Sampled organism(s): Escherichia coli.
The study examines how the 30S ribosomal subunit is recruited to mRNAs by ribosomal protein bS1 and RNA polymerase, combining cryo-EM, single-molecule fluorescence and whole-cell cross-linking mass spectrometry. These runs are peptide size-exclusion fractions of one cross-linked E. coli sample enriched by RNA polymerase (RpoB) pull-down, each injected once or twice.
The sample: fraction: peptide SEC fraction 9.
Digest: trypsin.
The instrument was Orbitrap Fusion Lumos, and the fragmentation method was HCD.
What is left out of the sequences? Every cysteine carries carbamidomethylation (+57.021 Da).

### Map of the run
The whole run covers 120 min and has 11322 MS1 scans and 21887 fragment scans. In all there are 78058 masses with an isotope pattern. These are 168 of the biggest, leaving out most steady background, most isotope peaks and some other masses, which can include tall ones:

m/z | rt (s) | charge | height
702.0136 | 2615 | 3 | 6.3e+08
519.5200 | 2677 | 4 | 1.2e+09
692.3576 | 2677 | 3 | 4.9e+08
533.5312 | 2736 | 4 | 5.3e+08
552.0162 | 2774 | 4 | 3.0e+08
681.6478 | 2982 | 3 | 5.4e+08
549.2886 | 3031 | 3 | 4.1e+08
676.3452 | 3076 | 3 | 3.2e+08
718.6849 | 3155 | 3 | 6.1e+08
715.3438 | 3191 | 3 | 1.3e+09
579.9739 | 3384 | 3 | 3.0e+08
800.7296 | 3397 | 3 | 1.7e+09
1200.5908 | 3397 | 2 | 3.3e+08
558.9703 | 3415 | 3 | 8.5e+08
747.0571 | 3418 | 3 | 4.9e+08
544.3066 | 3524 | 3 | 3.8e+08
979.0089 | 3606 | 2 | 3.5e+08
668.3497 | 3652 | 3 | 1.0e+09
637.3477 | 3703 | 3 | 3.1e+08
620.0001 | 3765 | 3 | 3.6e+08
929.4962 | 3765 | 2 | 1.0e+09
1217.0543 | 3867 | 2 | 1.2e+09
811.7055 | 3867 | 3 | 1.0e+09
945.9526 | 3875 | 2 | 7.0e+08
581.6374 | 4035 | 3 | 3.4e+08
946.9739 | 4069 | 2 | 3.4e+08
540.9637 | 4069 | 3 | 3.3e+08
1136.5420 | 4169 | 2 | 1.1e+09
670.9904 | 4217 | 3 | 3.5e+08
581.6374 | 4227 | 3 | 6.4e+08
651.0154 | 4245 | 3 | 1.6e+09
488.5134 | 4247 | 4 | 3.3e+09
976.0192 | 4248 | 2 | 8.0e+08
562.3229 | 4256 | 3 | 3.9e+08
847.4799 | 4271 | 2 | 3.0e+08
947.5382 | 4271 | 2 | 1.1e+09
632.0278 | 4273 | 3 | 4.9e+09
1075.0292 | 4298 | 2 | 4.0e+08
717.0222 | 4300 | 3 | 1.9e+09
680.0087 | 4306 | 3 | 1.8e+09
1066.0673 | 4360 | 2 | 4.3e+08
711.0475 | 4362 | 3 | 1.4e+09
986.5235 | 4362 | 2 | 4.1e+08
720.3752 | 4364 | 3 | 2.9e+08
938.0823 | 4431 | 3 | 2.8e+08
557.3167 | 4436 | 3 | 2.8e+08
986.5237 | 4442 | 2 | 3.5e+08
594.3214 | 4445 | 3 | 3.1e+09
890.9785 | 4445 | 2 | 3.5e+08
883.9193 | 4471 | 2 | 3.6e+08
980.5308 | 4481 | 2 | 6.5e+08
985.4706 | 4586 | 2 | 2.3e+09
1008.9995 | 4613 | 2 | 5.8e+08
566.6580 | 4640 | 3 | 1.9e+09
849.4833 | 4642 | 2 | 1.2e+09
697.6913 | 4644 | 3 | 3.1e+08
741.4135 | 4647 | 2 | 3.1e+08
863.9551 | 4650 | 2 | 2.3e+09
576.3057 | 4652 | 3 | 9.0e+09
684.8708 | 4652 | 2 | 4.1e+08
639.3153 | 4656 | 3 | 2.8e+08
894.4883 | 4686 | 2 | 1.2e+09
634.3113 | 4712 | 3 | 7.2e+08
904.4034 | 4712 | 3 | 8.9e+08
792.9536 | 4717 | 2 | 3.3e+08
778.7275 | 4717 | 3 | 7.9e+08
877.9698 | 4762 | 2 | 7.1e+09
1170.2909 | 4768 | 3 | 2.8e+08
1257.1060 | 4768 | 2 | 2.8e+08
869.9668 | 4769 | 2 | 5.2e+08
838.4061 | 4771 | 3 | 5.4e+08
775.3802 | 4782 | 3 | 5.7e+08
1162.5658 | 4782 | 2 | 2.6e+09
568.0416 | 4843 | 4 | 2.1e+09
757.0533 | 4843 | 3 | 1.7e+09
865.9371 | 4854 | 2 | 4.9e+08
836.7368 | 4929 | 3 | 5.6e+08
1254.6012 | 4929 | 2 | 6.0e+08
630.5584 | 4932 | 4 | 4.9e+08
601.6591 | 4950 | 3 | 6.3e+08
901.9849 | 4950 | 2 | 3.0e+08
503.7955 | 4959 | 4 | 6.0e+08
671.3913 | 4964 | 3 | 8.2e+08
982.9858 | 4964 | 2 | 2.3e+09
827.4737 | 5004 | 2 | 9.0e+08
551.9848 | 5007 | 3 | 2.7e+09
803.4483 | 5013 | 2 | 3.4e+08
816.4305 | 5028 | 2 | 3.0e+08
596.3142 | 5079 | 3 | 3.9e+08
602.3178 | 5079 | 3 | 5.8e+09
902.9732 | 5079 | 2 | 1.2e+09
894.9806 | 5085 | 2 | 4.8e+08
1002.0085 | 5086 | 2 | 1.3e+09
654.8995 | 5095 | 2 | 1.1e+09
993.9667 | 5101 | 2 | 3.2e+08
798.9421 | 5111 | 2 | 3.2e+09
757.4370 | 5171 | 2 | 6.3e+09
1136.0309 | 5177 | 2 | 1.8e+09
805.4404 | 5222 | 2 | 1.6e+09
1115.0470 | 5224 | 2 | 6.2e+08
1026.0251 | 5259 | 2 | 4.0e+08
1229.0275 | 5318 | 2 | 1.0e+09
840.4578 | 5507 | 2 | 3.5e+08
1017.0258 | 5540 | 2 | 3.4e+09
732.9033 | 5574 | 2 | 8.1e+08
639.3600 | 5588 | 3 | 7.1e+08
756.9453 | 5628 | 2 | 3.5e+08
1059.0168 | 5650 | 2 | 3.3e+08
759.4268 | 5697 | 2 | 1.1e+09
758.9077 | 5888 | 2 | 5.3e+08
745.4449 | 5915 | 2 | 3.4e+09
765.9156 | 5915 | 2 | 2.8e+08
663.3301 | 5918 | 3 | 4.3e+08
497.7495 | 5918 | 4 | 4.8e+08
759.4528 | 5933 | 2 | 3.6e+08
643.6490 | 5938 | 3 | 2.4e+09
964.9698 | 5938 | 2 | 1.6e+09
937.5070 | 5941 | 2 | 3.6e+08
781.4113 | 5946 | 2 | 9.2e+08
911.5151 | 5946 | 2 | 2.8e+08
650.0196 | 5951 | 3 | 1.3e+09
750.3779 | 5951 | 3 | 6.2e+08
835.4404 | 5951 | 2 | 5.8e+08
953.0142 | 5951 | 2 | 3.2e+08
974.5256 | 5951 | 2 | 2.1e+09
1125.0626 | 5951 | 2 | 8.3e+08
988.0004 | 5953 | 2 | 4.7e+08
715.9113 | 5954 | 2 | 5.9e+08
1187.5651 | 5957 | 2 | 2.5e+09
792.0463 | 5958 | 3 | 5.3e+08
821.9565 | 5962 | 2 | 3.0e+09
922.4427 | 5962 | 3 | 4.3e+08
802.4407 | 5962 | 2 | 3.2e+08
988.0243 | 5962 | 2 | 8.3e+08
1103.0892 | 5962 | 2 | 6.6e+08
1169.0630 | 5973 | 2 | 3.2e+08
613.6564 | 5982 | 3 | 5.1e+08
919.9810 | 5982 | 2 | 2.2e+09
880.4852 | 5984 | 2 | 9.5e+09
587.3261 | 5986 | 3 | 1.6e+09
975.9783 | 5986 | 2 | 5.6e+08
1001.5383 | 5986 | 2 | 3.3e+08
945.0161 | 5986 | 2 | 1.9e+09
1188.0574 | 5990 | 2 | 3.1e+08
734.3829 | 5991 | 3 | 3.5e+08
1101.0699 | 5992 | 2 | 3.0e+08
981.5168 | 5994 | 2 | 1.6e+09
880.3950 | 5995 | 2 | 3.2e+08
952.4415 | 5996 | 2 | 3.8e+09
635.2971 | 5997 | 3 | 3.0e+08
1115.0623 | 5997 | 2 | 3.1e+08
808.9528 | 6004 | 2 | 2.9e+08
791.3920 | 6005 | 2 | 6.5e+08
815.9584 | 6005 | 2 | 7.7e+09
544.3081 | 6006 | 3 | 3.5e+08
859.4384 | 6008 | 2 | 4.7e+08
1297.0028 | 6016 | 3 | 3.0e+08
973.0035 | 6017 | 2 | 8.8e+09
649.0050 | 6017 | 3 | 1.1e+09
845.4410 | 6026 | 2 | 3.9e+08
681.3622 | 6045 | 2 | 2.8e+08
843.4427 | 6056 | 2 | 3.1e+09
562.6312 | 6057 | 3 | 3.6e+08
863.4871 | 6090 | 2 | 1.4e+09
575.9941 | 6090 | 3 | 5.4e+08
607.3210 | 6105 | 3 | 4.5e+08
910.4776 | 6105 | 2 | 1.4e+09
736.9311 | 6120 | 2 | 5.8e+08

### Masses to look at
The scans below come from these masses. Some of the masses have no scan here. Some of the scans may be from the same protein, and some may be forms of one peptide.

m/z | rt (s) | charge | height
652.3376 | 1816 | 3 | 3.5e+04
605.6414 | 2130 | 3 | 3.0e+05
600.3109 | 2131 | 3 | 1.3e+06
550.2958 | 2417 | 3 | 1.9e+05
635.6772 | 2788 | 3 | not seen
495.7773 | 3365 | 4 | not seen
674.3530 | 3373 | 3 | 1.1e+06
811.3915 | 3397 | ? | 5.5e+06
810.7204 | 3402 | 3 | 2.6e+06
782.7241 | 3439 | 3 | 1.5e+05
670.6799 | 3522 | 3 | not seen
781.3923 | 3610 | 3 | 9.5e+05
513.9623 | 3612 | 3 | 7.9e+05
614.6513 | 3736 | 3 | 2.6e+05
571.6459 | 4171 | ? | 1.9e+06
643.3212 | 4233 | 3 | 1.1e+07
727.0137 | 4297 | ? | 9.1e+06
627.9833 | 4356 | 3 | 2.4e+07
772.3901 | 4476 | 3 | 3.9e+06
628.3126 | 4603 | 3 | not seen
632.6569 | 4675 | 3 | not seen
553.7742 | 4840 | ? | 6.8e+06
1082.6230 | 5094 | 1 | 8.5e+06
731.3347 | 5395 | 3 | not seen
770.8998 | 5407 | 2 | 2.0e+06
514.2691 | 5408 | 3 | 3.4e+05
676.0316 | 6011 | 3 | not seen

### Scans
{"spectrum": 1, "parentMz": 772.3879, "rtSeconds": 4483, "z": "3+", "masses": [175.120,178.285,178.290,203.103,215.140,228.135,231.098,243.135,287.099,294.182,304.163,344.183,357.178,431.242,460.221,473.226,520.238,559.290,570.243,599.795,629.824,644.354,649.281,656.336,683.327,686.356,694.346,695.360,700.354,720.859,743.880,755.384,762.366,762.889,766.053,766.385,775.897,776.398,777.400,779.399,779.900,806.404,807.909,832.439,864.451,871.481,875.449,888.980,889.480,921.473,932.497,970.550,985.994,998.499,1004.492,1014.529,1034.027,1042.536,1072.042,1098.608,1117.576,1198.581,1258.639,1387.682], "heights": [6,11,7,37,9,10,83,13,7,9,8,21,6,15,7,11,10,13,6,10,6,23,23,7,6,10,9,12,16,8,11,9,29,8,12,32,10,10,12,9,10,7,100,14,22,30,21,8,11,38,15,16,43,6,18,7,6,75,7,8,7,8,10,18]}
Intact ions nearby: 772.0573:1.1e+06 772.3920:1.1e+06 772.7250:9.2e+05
What each peak is: 175.12: y1; 304.16: y2; 520.24: y4; 649.28: y5; 762.37: y6; 875.45: y7; 1004.49: y8; 1117.58: y9; 559.29: y9 2+; 985.99: y17 2+; 686.36: b6; 998.50: b9; 1198.58: b11; 599.80: b11 2+; 656.34: b12 2+; 720.86: b13 2+; 777.40: b14 2+; 762.89: y13-H2O 2+; 806.40: y14-H2O 2+; 755.38: b7-H2O; 766.39: p-H2O 3+
What it could be: {"SEKPMLSPQAELELLETDER": "99%"}
Protein: Der GTPase-activating protein YihI (yihI, Q8X8G9)
Probably co-isolated: TELENLGAVECQVVQGGVHFK [z=3] - 231.10: b2; 294.18: y2; 344.18: b3; 431.24: y3; 473.23: b4; 644.35: y6; 700.35: b6; 871.48: y8; 970.55: y9; 1098.61: y10; 1258.64: y11; 1387.68: y12

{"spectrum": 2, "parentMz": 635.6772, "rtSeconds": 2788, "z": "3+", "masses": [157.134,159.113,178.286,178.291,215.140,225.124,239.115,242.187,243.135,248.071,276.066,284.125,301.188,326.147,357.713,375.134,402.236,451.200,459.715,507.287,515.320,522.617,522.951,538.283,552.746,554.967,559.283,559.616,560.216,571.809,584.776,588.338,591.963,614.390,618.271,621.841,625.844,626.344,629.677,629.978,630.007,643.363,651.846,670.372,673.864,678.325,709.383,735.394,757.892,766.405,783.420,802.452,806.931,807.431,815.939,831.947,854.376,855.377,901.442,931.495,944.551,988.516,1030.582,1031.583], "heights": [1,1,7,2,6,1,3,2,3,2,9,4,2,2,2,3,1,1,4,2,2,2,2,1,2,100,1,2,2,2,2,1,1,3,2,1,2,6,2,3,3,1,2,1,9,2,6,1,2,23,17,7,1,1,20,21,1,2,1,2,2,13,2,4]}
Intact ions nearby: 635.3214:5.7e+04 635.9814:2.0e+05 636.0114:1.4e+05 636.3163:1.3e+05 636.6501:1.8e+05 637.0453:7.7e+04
What each peak is: 588.34: y5; 670.37: y13 2+; 783.42: y15 2+; 522.62: y15 3+; 831.95: y16 2+; 554.97: y16 3+; 243.14: b2; 225.12: b2-H2O; 215.14: a2; 629.68: p-H2O 3+; 630.01: p-NH3 3+; 522.95: y15 3+ 13C
What it could be: {"ELPPEERPAAGAVINE(me)AK": "30%"}
Protein: Phenylalanine--tRNA ligase alpha subunit (pheS, P67037), if the peptide is right

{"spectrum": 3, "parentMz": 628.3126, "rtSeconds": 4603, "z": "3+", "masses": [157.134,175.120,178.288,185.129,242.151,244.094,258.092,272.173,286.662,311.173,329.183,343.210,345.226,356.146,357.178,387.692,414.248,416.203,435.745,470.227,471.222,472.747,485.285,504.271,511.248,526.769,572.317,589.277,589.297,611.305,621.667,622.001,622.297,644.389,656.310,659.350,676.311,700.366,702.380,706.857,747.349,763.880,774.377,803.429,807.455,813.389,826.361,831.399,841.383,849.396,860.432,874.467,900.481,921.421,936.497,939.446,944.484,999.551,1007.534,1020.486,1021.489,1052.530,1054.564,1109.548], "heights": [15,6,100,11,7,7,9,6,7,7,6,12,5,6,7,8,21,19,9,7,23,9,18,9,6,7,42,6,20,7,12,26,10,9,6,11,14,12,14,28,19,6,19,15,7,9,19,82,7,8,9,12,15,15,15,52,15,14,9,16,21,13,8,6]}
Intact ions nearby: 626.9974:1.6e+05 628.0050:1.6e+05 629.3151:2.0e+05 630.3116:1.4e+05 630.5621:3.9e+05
What each peak is: 175.12: y1; 272.17: y2; 343.21: y3; 414.25: y4; 485.29: y5; 572.32: y6; 286.66: y6 2+; 659.35: y7; 774.38: y8; 387.69: y8 2+; 831.40: y9; 416.20: y9 2+; 944.48: y10; 472.75: y10 2+; 706.86: y14 2+; 763.88: y15 2+; 244.09: b3; 357.18: b4; 471.22: b5; 826.36: b8; 939.45: b9; 1052.53: b10; 1109.55: b11; 813.39: y9-H2O; 329.18: a4; 311.17: int. AAAP; 356.15: int. PEE
What it could be: {"ADGINPEELLGN(deam)SSAAAPR": "99%"}
Protein: DNA-binding protein StpA (stpA, P0ACG2)

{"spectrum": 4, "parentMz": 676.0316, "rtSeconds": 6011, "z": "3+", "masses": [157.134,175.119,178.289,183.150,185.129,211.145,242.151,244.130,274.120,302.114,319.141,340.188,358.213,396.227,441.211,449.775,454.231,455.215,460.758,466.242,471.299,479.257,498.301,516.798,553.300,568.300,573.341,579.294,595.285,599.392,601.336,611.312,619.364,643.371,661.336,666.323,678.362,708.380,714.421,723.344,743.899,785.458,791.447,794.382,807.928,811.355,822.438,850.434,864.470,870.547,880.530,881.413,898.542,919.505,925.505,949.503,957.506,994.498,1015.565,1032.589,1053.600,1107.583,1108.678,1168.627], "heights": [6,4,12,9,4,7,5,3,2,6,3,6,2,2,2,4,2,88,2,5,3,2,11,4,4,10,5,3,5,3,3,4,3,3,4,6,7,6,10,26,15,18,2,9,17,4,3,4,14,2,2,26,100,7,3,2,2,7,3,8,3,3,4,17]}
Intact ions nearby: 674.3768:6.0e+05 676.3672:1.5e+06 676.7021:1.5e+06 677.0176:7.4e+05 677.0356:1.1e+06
What each peak is: 175.12: y1; 466.24: y3; 595.29: y4; 666.32: y5; 723.34: y6; 794.38: y7; 881.41: y8; 441.21: y8 2+; 994.50: y9; 1107.58: y10; 319.14: b3; 579.29: b5; 678.36: b6; 791.45: b7; 919.51: b8; 1032.59: b9; 302.11: b3-NH3; 661.34: b6-NH3; 1015.57: b9-NH3
What it could be: {"FGNFLVLQLLSAGAEYQR": "99%"}
Protein: Ribosomal RNA large subunit methyltransferase I (rlmI, P75876)

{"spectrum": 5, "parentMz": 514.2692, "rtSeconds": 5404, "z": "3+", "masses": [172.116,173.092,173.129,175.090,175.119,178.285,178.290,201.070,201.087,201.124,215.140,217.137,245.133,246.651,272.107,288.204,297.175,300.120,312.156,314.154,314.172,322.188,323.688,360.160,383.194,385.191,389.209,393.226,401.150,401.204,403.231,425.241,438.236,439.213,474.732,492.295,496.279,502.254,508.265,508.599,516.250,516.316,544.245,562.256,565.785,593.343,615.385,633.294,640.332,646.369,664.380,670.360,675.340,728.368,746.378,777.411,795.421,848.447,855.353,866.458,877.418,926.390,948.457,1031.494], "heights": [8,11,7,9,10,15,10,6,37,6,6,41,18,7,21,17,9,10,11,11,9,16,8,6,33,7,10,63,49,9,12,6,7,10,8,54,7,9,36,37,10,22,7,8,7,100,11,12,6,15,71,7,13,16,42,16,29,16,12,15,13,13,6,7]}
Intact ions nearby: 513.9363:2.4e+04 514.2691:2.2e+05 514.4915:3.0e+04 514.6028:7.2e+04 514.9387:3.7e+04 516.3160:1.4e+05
What each peak is: 175.12: y1; 322.19: y2; 393.23: y3; 492.30: y4; 246.65: y4 2+; 593.34: y5; 297.18: y5 2+; 664.38: y6; 795.42: y7; 866.46: y8; 245.13: b2; 360.16: b3; 562.26: b5; 675.34: b6; 746.38: b7; 877.42: b8; 948.46: b9; 646.37: y6-H2O; 323.69: y6-H2O 2+; 777.41: y7-H2O; 389.21: y7-H2O 2+; 848.45: y8-H2O; 544.25: b5-H2O; 728.37: b7-H2O; 1031.49: b10-H2O; 217.14: a2; 508.27: p-H2O 3+; 173.09: int. AT; 173.13: int. TV-CO; 201.12: int. TV; 215.14: int. TL; 508.60: p-H2O 3+ 13C
What it could be: {"MLDTTLAMATVAFR": "99%"}
Protein: D-erythrose-4-phosphate dehydrogenase (epd, P0A9B8)

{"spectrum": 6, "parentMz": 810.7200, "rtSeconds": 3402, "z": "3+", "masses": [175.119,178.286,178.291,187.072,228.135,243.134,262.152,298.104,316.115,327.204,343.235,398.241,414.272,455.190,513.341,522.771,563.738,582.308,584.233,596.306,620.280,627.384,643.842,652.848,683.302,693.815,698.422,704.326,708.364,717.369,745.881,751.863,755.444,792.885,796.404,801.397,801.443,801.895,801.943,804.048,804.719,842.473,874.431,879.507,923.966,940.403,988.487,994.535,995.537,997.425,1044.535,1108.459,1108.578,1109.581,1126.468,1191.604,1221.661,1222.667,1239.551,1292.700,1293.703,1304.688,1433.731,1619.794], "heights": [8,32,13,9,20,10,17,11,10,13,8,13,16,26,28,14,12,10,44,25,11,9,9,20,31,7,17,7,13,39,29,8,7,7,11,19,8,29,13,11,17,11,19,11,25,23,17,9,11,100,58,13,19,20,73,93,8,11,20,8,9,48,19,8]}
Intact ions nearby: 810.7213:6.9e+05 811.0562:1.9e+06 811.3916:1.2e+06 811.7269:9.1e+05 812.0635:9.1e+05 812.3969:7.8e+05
What each peak is: 175.12: y1; 262.15: y2; 683.30: y5; 940.40: y7; 997.43: y8; 1126.47: y9; 563.74: y9 2+; 1239.55: y10; 620.28: y10 2+; 693.82: y11 2+; 414.27: b4; 513.34: b5; 627.38: b6; 698.42: b7; 755.44: b8; 842.47: b9; 1044.54: b11; 522.77: b11 2+; 1191.60: b12; 596.31: b12 2+; 1304.69: b13; 652.85: b13 2+; 1433.73: b14; 717.37: b14 2+; 745.88: b15 2+; 1619.79: b16; 874.43: b17 2+; 1108.46: y9-H2O; 643.84: b13-H2O 2+; 708.36: b14-H2O 2+; 801.40: b16-H2O 2+; 801.90: b16-NH3 2+; 804.72: p-H2O 3+; 187.07: int. EG; 243.13: int. LE; 298.10: int. EGE-H2O; 316.12: int. EGE; 327.20: int. IVN; 398.24: int. IVNA
What it could be: {"KATIVNAGSSDFLEGEQEEYSR": "75%"}

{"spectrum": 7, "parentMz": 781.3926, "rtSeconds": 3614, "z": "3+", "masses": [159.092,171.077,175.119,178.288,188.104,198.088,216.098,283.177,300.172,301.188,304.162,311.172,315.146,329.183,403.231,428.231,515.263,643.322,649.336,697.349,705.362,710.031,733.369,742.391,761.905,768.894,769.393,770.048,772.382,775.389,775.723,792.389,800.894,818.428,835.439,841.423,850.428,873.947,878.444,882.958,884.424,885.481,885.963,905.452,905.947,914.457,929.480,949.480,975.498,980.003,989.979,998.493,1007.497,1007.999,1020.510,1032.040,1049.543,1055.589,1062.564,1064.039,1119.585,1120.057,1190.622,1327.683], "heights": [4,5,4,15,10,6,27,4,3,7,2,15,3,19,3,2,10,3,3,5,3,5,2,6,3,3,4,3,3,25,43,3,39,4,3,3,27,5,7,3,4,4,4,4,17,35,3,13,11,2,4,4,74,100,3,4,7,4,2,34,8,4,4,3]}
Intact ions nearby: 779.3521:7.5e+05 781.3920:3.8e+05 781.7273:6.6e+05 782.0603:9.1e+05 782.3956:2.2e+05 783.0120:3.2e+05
What each peak is: 175.12: y1; 304.16: y2; 403.23: y3; 649.34: y5; 878.44: y7; 949.48: y8; 1062.56: y9; 1119.59: y10; 1190.62: y11; 1327.68: y12; 772.38: y14 2+; 800.89: y15 2+; 850.43: y16 2+; 914.46: y17 2+; 1007.50: y18 2+; 1064.04: y19 2+; 216.10: b2; 329.18: b3; 515.26: b4; 643.32: b5; 742.39: b6; 697.35: b13 2+; 885.48: y8-CH4SO; 1055.59: y10-CH4SO; 768.89: y15-CH4SO 2+; 818.43: y16-CH4SO 2+; 841.42: y16-H2O 2+; 905.45: y17-H2O 2+; 905.95: y17-NH3 2+; 975.50: y18-CH4SO 2+; 998.49: y18-H2O 2+; 1032.04: y19-CH4SO 2+; 198.09: b2-H2O; 311.17: b3-H2O; 188.10: a2; 301.19: a3; 775.39: p-H2O 3+; 775.72: p-NH3 3+; 300.17: int. LW; 315.15: int. WQ; 428.23: int. LWQ; 159.09: imm. W; 769.39: y15-CH4SO 2+ 13C; 1008.00: y18 2+ 13C
What it could be: {"NTLWQVGTDHAGIATQM(ox)VVER": "99%"}
Protein: Valine--tRNA ligase (valS, Q8XCB3)

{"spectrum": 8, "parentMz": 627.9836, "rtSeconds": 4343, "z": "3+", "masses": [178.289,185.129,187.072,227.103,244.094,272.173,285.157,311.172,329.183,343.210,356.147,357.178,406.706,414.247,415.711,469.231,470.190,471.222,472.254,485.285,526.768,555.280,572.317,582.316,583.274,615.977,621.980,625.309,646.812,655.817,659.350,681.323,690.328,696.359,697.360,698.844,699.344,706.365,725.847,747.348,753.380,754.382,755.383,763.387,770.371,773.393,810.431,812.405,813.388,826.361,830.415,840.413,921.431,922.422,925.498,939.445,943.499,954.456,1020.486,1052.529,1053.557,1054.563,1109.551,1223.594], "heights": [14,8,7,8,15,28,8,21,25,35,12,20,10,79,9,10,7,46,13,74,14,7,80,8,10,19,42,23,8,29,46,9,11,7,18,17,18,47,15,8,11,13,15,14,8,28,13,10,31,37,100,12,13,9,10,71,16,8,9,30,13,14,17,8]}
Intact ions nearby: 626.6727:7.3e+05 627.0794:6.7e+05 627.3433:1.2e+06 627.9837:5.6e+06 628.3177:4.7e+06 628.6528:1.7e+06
Compared with scan 3, this peptide measures about 0.99 Da lighter. The peaks in common include that scan's b10, b11, y2, y3, y4, y5, y6 and y7. Moved by the same mass, divided by the ion's charge: that scan's y8 to 773.39, y9 to 830.42, y9 2+ to 415.71, y10 to 943.50, y10 2+ to 472.25.
What each peak is: 272.17: y2; 343.21: y3; 414.25: y4; 485.29: y5; 572.32: y6; 659.35: y7; 773.39: y8; 830.42: y9; 415.71: y9 2+; 943.50: y10; 472.25: y10 2+; 706.37: y14 2+; 763.39: y15 2+; 187.07: b2; 244.09: b3; 357.18: b4; 471.22: b5; 826.36: b8; 939.45: b9; 1052.53: b10; 1109.55: b11; 1223.59: b12; 755.38: y8-H2O; 812.41: y9-H2O; 813.39: y9-NH3; 406.71: y9-H2O 2+; 697.36: y14-H2O 2+; 754.38: y15-H2O 2+; 921.43: b9-H2O; 922.42: b9-NH3; 329.18: a4; 621.98: p-H2O 3+; 227.10: int. PE; 285.16: int. GIN; 311.17: int. AAAP; 356.15: int. PEE; 469.23: int. PEEL; 470.19: int. NPEE; 582.32: int. PEELL
What it could be: {"ADGINPEELLGNSSAAAPR": "99%"}
Protein: DNA-binding protein StpA (stpA, P0ACG2)

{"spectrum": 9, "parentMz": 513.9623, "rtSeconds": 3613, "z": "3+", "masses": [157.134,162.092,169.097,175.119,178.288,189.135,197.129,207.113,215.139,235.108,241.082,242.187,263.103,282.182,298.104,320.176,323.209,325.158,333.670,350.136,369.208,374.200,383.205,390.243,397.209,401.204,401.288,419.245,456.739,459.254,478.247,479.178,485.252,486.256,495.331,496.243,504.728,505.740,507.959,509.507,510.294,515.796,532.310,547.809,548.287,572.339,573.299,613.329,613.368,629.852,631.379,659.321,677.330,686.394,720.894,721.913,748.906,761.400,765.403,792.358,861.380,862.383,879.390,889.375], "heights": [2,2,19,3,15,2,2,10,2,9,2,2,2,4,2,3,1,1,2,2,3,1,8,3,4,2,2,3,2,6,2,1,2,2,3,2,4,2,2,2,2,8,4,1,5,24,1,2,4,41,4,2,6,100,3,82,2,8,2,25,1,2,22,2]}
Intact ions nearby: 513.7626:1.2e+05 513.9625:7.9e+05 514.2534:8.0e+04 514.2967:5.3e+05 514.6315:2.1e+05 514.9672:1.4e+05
What each peak is: 175.12: y1; 478.25: y4; 761.40: y7; 459.25: y8 2+; 515.80: y9 2+; 572.34: y10 2+; 629.85: y11 2+; 686.39: y12 2+; 721.91: y13 2+; 169.10: b2; 282.18: b3; 397.21: b4; 510.29: b5; 390.24: b7 2+; 507.96: p-H2O 3+
What it could be: {"PALDLIRPSVTAMR": "99%"}
Protein: Bacterial microcompartment shell protein EutL (eutL, P76541)

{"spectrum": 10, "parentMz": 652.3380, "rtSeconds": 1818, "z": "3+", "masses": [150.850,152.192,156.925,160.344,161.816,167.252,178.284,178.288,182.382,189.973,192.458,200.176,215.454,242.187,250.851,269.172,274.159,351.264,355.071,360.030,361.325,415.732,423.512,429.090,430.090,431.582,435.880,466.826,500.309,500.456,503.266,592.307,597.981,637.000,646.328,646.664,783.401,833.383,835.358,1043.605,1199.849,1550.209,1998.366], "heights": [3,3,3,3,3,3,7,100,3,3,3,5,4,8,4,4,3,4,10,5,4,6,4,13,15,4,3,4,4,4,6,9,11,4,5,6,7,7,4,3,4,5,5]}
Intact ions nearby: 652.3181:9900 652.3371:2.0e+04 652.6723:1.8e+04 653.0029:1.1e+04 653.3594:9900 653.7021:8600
What each peak is: none made
What it could be: unknown

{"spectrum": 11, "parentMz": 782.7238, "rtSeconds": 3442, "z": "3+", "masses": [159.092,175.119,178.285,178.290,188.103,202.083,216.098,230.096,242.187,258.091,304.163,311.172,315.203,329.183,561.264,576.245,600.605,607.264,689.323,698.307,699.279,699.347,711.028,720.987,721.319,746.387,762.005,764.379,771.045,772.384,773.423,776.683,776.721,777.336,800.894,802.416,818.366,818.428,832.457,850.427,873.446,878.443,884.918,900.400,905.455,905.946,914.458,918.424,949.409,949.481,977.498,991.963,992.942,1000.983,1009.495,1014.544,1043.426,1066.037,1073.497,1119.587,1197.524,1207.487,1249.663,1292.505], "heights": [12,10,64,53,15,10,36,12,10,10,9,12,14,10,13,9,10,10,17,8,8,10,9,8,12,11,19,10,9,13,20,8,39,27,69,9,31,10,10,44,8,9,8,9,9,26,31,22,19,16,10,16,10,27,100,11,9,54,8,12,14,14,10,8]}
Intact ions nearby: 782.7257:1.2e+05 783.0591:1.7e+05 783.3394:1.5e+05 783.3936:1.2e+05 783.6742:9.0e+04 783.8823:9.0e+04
Relative to scan 7, this peptide measures about 3.99 Da heavier. Recurring here: scan 7's y2, y7, y8, y10, y14 2+, y15 2+, y16 2+ and y17 2+. Shifted by that mass, divided by the ion's charge: that scan's b6 to 746.39, b13 2+ to 699.35, y18 2+ to 1009.50, y19 2+ to 1066.04.
What each peak is: 175.12: y1; 304.16: y2; 878.44: y7; 949.48: y8; 1119.59: y10; 772.38: y14 2+; 800.89: y15 2+; 850.43: y16 2+; 914.46: y17 2+; 1009.50: y18 2+; 1066.04: y19 2+; 711.03: y19 3+; 216.10: b2; 329.18: b3; 746.39: b6; 699.35: b13 2+; 818.43: y16-CH4SO 2+; 905.46: y17-H2O 2+; 905.95: y17-NH3 2+; 977.50: y18-CH4SO 2+; 1000.98: y18-NH3 2+; 311.17: b3-H2O; 188.10: a2; 776.72: p-H2O 3+; 159.09: imm. W
What it could be: {"NTLW(kyn)QVGTDHAGIATQM(ox)VVER": "90%"}
Protein: Valine--tRNA ligase (valS, Q8XCB3)

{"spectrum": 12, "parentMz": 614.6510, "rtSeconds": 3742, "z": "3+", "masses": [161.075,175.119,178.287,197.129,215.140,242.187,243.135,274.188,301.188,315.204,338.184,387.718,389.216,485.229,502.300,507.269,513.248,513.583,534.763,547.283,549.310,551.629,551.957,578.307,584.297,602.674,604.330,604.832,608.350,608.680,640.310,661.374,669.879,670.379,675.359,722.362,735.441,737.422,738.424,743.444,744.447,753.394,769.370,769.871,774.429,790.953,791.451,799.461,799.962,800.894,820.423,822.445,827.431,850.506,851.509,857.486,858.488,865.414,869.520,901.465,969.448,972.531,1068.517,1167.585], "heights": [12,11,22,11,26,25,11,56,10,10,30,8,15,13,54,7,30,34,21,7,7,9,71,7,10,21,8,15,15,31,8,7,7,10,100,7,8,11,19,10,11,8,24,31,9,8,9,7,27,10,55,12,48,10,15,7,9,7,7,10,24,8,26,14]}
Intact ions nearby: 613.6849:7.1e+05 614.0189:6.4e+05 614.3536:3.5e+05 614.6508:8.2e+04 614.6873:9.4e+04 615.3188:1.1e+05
What each peak is: 175.12: y1; 507.27: y5; 578.31: y6; 675.36: y7; 338.18: y7 2+; 774.43: y8; 387.72: y8 2+; 969.45: b9; 485.23: b9 2+; 1068.52: b10; 534.76: b10 2+; 1167.59: b11; 584.30: b11 2+
What it could be: {"ATTHLDVCAVVPAAGFGR": "90%"}
Protein: 2-C-methyl-D-erythritol 4-phosphate cytidylyltransferase (ispD, Q8X7Y4)

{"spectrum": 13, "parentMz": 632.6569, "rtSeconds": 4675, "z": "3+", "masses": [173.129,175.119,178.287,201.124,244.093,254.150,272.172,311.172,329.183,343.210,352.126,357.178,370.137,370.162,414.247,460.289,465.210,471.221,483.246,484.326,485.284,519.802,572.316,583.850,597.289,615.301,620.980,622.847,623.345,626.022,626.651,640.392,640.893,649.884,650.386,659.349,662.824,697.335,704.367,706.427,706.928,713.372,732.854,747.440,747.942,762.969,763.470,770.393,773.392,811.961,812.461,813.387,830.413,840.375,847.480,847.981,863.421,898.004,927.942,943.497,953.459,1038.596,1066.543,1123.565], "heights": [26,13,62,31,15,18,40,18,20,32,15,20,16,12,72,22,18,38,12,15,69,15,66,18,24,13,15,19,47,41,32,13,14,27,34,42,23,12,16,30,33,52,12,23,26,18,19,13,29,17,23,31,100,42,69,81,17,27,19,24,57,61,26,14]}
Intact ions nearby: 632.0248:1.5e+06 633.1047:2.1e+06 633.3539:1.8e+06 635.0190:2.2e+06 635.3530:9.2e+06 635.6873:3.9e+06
What each peak is: 175.12: y1; 272.17: y2; 343.21: y3; 414.25: y4; 485.28: y5; 572.32: y6; 659.35: y7; 773.39: y8; 830.41: y9; 943.50: y10; 713.37: y14 2+; 770.39: y15 2+; 244.09: b3; 357.18: b4; 471.22: b5; 840.38: b8; 953.46: b9; 1066.54: b10; 1123.57: b11; 813.39: y9-NH3; 704.37: y14-H2O 2+; 329.18: a4; 626.65: p-H2O 3+; 311.17: int. AAAP; 370.16: int. PE(me)E; 483.25: int. PE(me)EL
What it could be: {"ADGINPE(me)ELLGNSSAAAPR": "45%", "ADGINPEE(me)LLGNSSAAAPR": "45%"}
Protein: DNA-binding protein StpA (stpA, P0ACG2)

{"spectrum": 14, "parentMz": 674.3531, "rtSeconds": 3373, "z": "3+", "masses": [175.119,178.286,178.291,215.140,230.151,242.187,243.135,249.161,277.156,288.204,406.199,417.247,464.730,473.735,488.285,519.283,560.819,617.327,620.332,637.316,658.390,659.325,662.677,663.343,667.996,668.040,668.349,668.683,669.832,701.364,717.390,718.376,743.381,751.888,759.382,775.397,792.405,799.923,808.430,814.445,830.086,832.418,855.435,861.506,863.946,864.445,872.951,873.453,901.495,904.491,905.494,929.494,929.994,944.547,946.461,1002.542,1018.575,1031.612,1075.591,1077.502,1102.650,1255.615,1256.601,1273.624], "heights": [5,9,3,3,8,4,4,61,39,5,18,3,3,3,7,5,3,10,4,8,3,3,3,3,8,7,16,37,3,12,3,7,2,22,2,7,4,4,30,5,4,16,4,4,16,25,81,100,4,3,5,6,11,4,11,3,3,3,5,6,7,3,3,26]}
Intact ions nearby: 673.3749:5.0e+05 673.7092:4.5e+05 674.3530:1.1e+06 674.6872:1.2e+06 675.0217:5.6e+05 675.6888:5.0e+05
What each peak is: 175.12: y1; 288.20: y2; 417.25: y3; 488.29: y4; 617.33: y5; 718.38: y6; 775.40: y7; 832.42: y8; 946.46: y9; 473.74: y9 2+; 1077.50: y10; 1273.62: y12; 637.32: y12 2+; 701.36: y13 2+; 751.89: y14 2+; 808.43: y15 2+; 872.95: y16 2+; 929.49: y17 2+; 277.16: b2; 406.20: b3; 519.28: b4; 620.33: b5; 944.55: b8; 1075.59: b9; 464.73: y9-H2O 2+; 1255.62: y12-H2O; 1256.60: y12-NH3; 743.38: y14-NH3 2+; 799.92: y15-NH3 2+; 863.95: y16-H2O 2+; 864.45: y16-NH3 2+; 249.16: a2; 668.35: p-H2O 3+; 668.68: p-NH3 3+; 215.14: int. LT; 230.15: int. TK; 243.14: int. LE; 873.45: y16 2+ 13C; 929.99: y17 2+ 13C
What it could be: {"YLELTKPVMNGGTEAELR": "99%"}
Protein: Valine--tRNA ligase (valS, Q8XCB3)

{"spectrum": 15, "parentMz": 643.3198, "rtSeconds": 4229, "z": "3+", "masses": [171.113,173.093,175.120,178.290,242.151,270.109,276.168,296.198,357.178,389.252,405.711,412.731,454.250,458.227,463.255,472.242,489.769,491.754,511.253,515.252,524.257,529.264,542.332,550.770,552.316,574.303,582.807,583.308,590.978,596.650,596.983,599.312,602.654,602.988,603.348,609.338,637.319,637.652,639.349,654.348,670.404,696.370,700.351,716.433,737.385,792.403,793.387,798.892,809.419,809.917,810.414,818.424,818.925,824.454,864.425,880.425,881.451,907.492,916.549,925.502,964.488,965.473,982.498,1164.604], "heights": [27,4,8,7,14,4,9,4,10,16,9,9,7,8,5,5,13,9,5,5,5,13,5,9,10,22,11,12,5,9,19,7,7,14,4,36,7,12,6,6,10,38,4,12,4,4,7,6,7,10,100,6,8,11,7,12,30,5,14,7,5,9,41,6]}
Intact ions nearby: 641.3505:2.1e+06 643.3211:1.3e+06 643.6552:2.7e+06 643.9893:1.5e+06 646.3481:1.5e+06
What each peak is: 175.12: y1; 925.50: y8; 463.26: y8 2+; 982.50: y9; 491.75: y9 2+; 599.31: y11 2+; 864.43: y17 2+; 907.49: y8-H2O; 964.49: y9-H2O; 965.47: y9-NH3; 637.32: p-NH3 3+; 637.65: p-NH3 3+ 13C
What it could be: {"AAGGNNTSGSKGQNAPKDPR isolated at M+1": "35%"}
Protein: Der GTPase-activating protein YihI (yihI, Q8X8G9), if the peptide is right

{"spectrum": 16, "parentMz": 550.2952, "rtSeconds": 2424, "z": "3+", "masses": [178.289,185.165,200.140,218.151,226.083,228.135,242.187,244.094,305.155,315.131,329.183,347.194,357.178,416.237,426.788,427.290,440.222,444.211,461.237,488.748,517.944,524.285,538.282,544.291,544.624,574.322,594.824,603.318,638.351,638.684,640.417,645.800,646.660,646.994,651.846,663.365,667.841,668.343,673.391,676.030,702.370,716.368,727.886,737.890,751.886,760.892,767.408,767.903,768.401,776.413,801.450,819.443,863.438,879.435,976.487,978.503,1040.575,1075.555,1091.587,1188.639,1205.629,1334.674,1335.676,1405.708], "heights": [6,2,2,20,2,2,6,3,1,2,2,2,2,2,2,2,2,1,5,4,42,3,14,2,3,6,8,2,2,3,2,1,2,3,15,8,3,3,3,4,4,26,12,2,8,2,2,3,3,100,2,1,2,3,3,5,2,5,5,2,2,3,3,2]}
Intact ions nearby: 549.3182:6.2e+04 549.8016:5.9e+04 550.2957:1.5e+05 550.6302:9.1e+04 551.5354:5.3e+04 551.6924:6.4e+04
What each peak is: 218.15: y2; 347.19: y3; 461.24: y4; 574.32: y5; 673.39: y6; 801.45: y8; 1040.58: y11; 663.37: y13 2+; 727.89: y14 2+; 776.41: y15 2+; 517.94: y15 3+; 305.16: b5 2+; 976.49: b10; 488.75: b10 2+; 1075.56: b11; 538.28: b11 2+; 1188.64: b12; 594.82: b12 2+; 651.85: b13 2+; 716.37: b14 2+; 751.89: b15 2+; 200.14: y2-H2O; 329.18: y3-H2O; 444.21: y4-NH3; 767.41: y15-H2O 2+; 767.90: y15-NH3 2+; 544.29: p-H2O 3+; 544.62: p-NH3 3+; 226.08: int. NE-H2O; 228.14: int. IN; 244.09: int. NE; 315.13: int. NEA; 357.18: int. INE; 768.40: y15-NH3 2+ 13C
What it could be: {"PPEERPAAGAVINEAK": "99%"}
Protein: Phenylalanine--tRNA ligase alpha subunit (pheS, P67037)

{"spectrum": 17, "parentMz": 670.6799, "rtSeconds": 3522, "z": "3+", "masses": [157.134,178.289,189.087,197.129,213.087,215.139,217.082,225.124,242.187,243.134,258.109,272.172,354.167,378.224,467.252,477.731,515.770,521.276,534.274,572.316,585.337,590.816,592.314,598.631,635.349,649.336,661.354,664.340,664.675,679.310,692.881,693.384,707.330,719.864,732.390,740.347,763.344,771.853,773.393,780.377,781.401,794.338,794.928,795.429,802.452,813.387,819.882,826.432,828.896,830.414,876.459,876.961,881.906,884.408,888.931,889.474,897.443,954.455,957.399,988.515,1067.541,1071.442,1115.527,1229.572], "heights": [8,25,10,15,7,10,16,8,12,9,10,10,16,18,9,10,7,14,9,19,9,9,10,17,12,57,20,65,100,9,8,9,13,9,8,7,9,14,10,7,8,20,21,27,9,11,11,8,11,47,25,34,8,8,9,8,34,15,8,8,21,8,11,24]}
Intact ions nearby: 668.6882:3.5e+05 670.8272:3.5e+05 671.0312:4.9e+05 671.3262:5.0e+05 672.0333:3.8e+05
Compared with scan 8, this peptide measures about 128.09 Da heavier. Shared peaks include scan 8's y2, y6, y8 and y9. Shifted by that mass: that scan's b8 to 954.46 (b9 here), b9 to 1067.54 (b10 here).
What each peak is: 272.17: y2; 572.32: y6; 773.39: y8; 830.41: y9; 954.46: b9; 477.73: b9 2+; 1067.54: b10; 534.27: b10 2+; 590.82: b11 2+; 719.86: b14 2+; 813.39: y9-NH3; 897.44: y18-NH3 2+; 664.68: p-H2O 3+
What it could be: {"KADGINPEELLGNSSAAAPR": "85%"}
Protein: DNA-binding protein StpA (stpA, P0ACG2)

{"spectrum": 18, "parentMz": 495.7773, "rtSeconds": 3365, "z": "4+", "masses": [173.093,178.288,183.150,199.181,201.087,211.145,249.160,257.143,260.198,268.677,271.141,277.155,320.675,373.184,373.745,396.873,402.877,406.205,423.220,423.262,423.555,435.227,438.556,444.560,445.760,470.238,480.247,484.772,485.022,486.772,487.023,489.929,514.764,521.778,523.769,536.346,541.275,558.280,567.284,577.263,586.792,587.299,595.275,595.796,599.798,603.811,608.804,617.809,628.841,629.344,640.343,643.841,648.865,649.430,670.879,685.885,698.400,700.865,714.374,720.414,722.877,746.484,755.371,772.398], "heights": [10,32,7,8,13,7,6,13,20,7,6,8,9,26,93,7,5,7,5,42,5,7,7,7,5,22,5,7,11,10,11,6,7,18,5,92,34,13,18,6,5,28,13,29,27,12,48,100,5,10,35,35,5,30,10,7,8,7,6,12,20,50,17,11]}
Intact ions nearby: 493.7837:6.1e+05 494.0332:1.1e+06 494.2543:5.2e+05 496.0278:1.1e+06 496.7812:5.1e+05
What each peak is: 260.20: y2; 423.26: y3; 536.35: y4; 268.68: y4 2+; 649.43: y5; 746.48: y6; 373.75: y6 2+; 670.88: y11 2+; 720.41: y12 2+; 373.18: b3; 470.24: b4; 541.28: b5; 271.14: b5 2+; 640.34: b6; 320.68: b6 2+; 755.37: b7; 523.77: b9 2+; 567.28: b10 2+; 617.81: b11 2+; 444.56: b12 3+; 722.88: b13 2+; 514.76: b9-H2O 2+; 558.28: b10-H2O 2+; 608.80: b11-H2O 2+; 183.15: int. PL-CO; 211.15: int. PL; 249.16: int. LY-CO; 277.16: int. LY; 480.25: int. KYST
What it could be: {"TRDPAVDKYSTPLLYLK": "99%"}
Protein: Serine acetyltransferase (cysE, P0A9D6)

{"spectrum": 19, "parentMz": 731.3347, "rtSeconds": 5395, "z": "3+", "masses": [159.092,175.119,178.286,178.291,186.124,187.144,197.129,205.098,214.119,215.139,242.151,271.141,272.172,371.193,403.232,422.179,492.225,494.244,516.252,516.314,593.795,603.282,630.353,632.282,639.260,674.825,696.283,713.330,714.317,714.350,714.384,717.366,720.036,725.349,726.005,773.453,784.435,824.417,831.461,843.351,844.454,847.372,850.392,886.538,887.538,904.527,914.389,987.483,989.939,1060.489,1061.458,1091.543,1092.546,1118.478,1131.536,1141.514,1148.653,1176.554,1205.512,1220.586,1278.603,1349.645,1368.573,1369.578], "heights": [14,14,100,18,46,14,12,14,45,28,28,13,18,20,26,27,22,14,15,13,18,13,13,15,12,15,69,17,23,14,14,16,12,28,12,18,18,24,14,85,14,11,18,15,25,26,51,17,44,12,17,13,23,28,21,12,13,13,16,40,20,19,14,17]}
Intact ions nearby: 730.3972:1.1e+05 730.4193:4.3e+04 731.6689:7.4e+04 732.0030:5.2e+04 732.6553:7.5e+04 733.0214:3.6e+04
What each peak is: 175.12: y1; 492.23: y4; 639.26: y5; 696.28: y6; 843.35: y7; 422.18: y7 2+; 914.39: y8; 1061.46: y9; 1118.48: y10; 1205.51: y11; 1368.57: y12; 847.37: y15 2+; 989.94: y18 2+; 214.12: b2; 271.14: b3; 725.35: b7; 824.42: b8; 987.48: b9; 1131.54: b11; 1278.60: b12; 1349.65: b13; 632.28: y6-CH4SO; 850.39: y8-CH4SO; 1141.51: y11-CH4SO; 186.12: a2; 205.10: int. GF; 1369.58: y12 13C
What it could be: {"NVGIDPEVYSGFAFGM(ox)GMER": "95%"}
Protein: Phenylalanine--tRNA ligase alpha subunit (pheS, P67037)

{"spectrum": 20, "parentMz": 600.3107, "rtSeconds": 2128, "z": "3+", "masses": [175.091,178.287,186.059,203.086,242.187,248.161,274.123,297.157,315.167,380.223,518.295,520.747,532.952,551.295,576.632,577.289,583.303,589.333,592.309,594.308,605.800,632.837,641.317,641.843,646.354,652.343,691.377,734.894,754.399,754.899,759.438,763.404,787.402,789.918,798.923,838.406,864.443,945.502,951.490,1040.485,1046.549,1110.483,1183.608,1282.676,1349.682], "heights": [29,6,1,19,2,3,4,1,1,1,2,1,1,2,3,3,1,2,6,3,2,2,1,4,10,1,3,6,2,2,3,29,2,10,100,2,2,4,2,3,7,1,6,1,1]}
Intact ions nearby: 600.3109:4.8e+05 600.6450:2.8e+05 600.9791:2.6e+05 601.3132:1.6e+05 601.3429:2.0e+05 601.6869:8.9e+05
What each peak is: 248.16: y2; 518.30: y5; 589.33: y6; 646.35: y7; 759.44: y8; 380.22: y8 2+; 945.50: y10; 1046.55: y11; 1183.61: y12; 592.31: y12 2+; 1282.68: y13; 641.84: y13 2+; 691.38: y14 2+; 734.89: y15 2+; 763.40: y16 2+; 798.92: y17 2+; 532.95: y17 3+; 864.44: y18 2+; 576.63: y18 3+; 203.09: b2; 274.12: b3; 1040.49: b11; 520.75: b11 2+; 577.29: b12 2+; 605.80: b13 2+; 641.32: b14 2+; 315.17: y7-NH3 2+; 583.30: y12-H2O 2+; 632.84: y13-H2O 2+; 754.40: y16-H2O 2+; 789.92: y17-H2O 2+; 175.09: a2; 594.31: p-H2O 3+; 754.90: y16-H2O 2+ 13C
What it could be: {"AMAGSVVHTGEIGAGNVTK": "99%"}
Protein: 2-hydroxy-3-oxopropionate reductase (garR, P0ABQ2)

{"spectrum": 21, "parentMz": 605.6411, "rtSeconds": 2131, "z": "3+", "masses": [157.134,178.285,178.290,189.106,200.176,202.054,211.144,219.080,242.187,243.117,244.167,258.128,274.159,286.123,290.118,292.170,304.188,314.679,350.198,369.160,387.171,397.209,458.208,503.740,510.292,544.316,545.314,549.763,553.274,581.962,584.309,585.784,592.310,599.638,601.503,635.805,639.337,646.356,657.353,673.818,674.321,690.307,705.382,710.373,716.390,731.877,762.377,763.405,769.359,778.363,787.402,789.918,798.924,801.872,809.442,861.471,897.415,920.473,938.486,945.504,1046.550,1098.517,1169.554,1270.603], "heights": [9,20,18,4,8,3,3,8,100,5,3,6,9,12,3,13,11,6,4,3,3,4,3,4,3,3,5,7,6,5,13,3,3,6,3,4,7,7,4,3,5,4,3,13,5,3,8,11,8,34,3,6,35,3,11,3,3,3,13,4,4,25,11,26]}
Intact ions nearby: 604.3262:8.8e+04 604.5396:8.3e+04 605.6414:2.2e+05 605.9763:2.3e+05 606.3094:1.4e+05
Relative to scan 20, this peptide measures about 15.99 Da heavier. Shared peaks include that scan's y7, y10, y11, y12 2+, y16 2+ and y17 2+. Shifted by that mass, divided by the ion's charge: that scan's b2 to 219.08, b3 to 290.12, y18 3+ to 581.96.
What each peak is: 646.36: y7; 945.50: y10; 1046.55: y11; 592.31: y12 2+; 763.41: y16 2+; 798.92: y17 2+; 581.96: y18 3+; 219.08: b2; 290.12: b3; 314.68: y7-H2O 2+; 789.92: y17-H2O 2+; 584.31: p-CH4SO 3+; 599.64: p-H2O 3+
What it could be: {"AM(ox)AGSVVHTGEIGAGNVTK": "90%"}
Protein: 2-hydroxy-3-oxopropionate reductase (garR, P0ABQ2)

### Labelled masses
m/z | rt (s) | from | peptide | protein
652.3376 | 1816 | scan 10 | unassigned | -
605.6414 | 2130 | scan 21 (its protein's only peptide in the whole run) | AM(ox)AGSVVHTGEIGAGNVTK | garR (rests on one peptide)
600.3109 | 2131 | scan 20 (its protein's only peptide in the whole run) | AMAGSVVHTGEIGAGNVTK | garR (rests on one peptide)
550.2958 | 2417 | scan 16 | PPEERPAAGAVINEAK | pheS
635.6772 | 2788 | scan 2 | ELPPEERPAAGAVINE(me)AK (only a guess) | pheS, if the peptide is right
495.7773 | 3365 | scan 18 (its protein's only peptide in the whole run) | TRDPAVDKYSTPLLYLK | cysE (rests on one peptide)
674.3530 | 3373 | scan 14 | YLELTKPVMNGGTEAELR | valS
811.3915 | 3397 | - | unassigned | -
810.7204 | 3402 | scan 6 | KATIVNAGSSDFLEGEQEEYSR (uncertain) | -
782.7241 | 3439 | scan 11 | NTLW(kyn)QVGTDHAGIATQM(ox)VVER | valS
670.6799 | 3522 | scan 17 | KADGINPEELLGNSSAAAPR | stpA
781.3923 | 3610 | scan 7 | NTLWQVGTDHAGIATQM(ox)VVER | valS
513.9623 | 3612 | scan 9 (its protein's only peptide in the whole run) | PALDLIRPSVTAMR | eutL (rests on one peptide)
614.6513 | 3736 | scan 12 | ATTHLDVCAVVPAAGFGR | ispD
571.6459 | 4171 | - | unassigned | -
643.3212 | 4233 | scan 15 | AAGGNNTSGSKGQNAPKDPR isolated at M+1 (only a guess) | yihI, if the peptide is right
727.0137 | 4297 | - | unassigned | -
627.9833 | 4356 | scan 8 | ADGINPEELLGNSSAAAPR | stpA
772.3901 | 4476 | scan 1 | SEKPMLSPQAELELLETDER | yihI
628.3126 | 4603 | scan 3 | ADGINPEELLGN(deam)SSAAAPR | stpA
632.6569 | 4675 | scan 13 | ADGINPE(me)ELLGNSSAAAPR (site uncertain) | stpA
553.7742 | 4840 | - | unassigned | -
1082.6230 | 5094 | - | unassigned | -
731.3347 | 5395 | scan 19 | NVGIDPEVYSGFAFGM(ox)GMER | pheS
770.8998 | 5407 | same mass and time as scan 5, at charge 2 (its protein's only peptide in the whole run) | MLDTTLAMATVAFR | epd (rests on one peptide)
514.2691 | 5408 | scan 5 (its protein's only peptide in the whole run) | MLDTTLAMATVAFR | epd (rests on one peptide)
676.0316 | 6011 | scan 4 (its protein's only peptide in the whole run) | FGNFLVLQLLSAGAEYQR | rlmI (rests on one peptide)

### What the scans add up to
- Scans 3, 8, 13 and 17: 2 peptides of DNA-binding protein StpA (stpA, P0ACG2). These scans cover residues 66-85 of its 134 residues.
- Scans 7, 11 and 14: 2 peptides of Valine--tRNA ligase (valS, Q8XCB3). These scans cover residues 72-92 and 716-733 of its 951 residues.
- Scans 16 and 19: 2 peptides of Phenylalanine--tRNA ligase alpha subunit (pheS, P67037). These scans cover residues 49-64 and 282-301 of its 327 residues. Scan 2 may belong here too.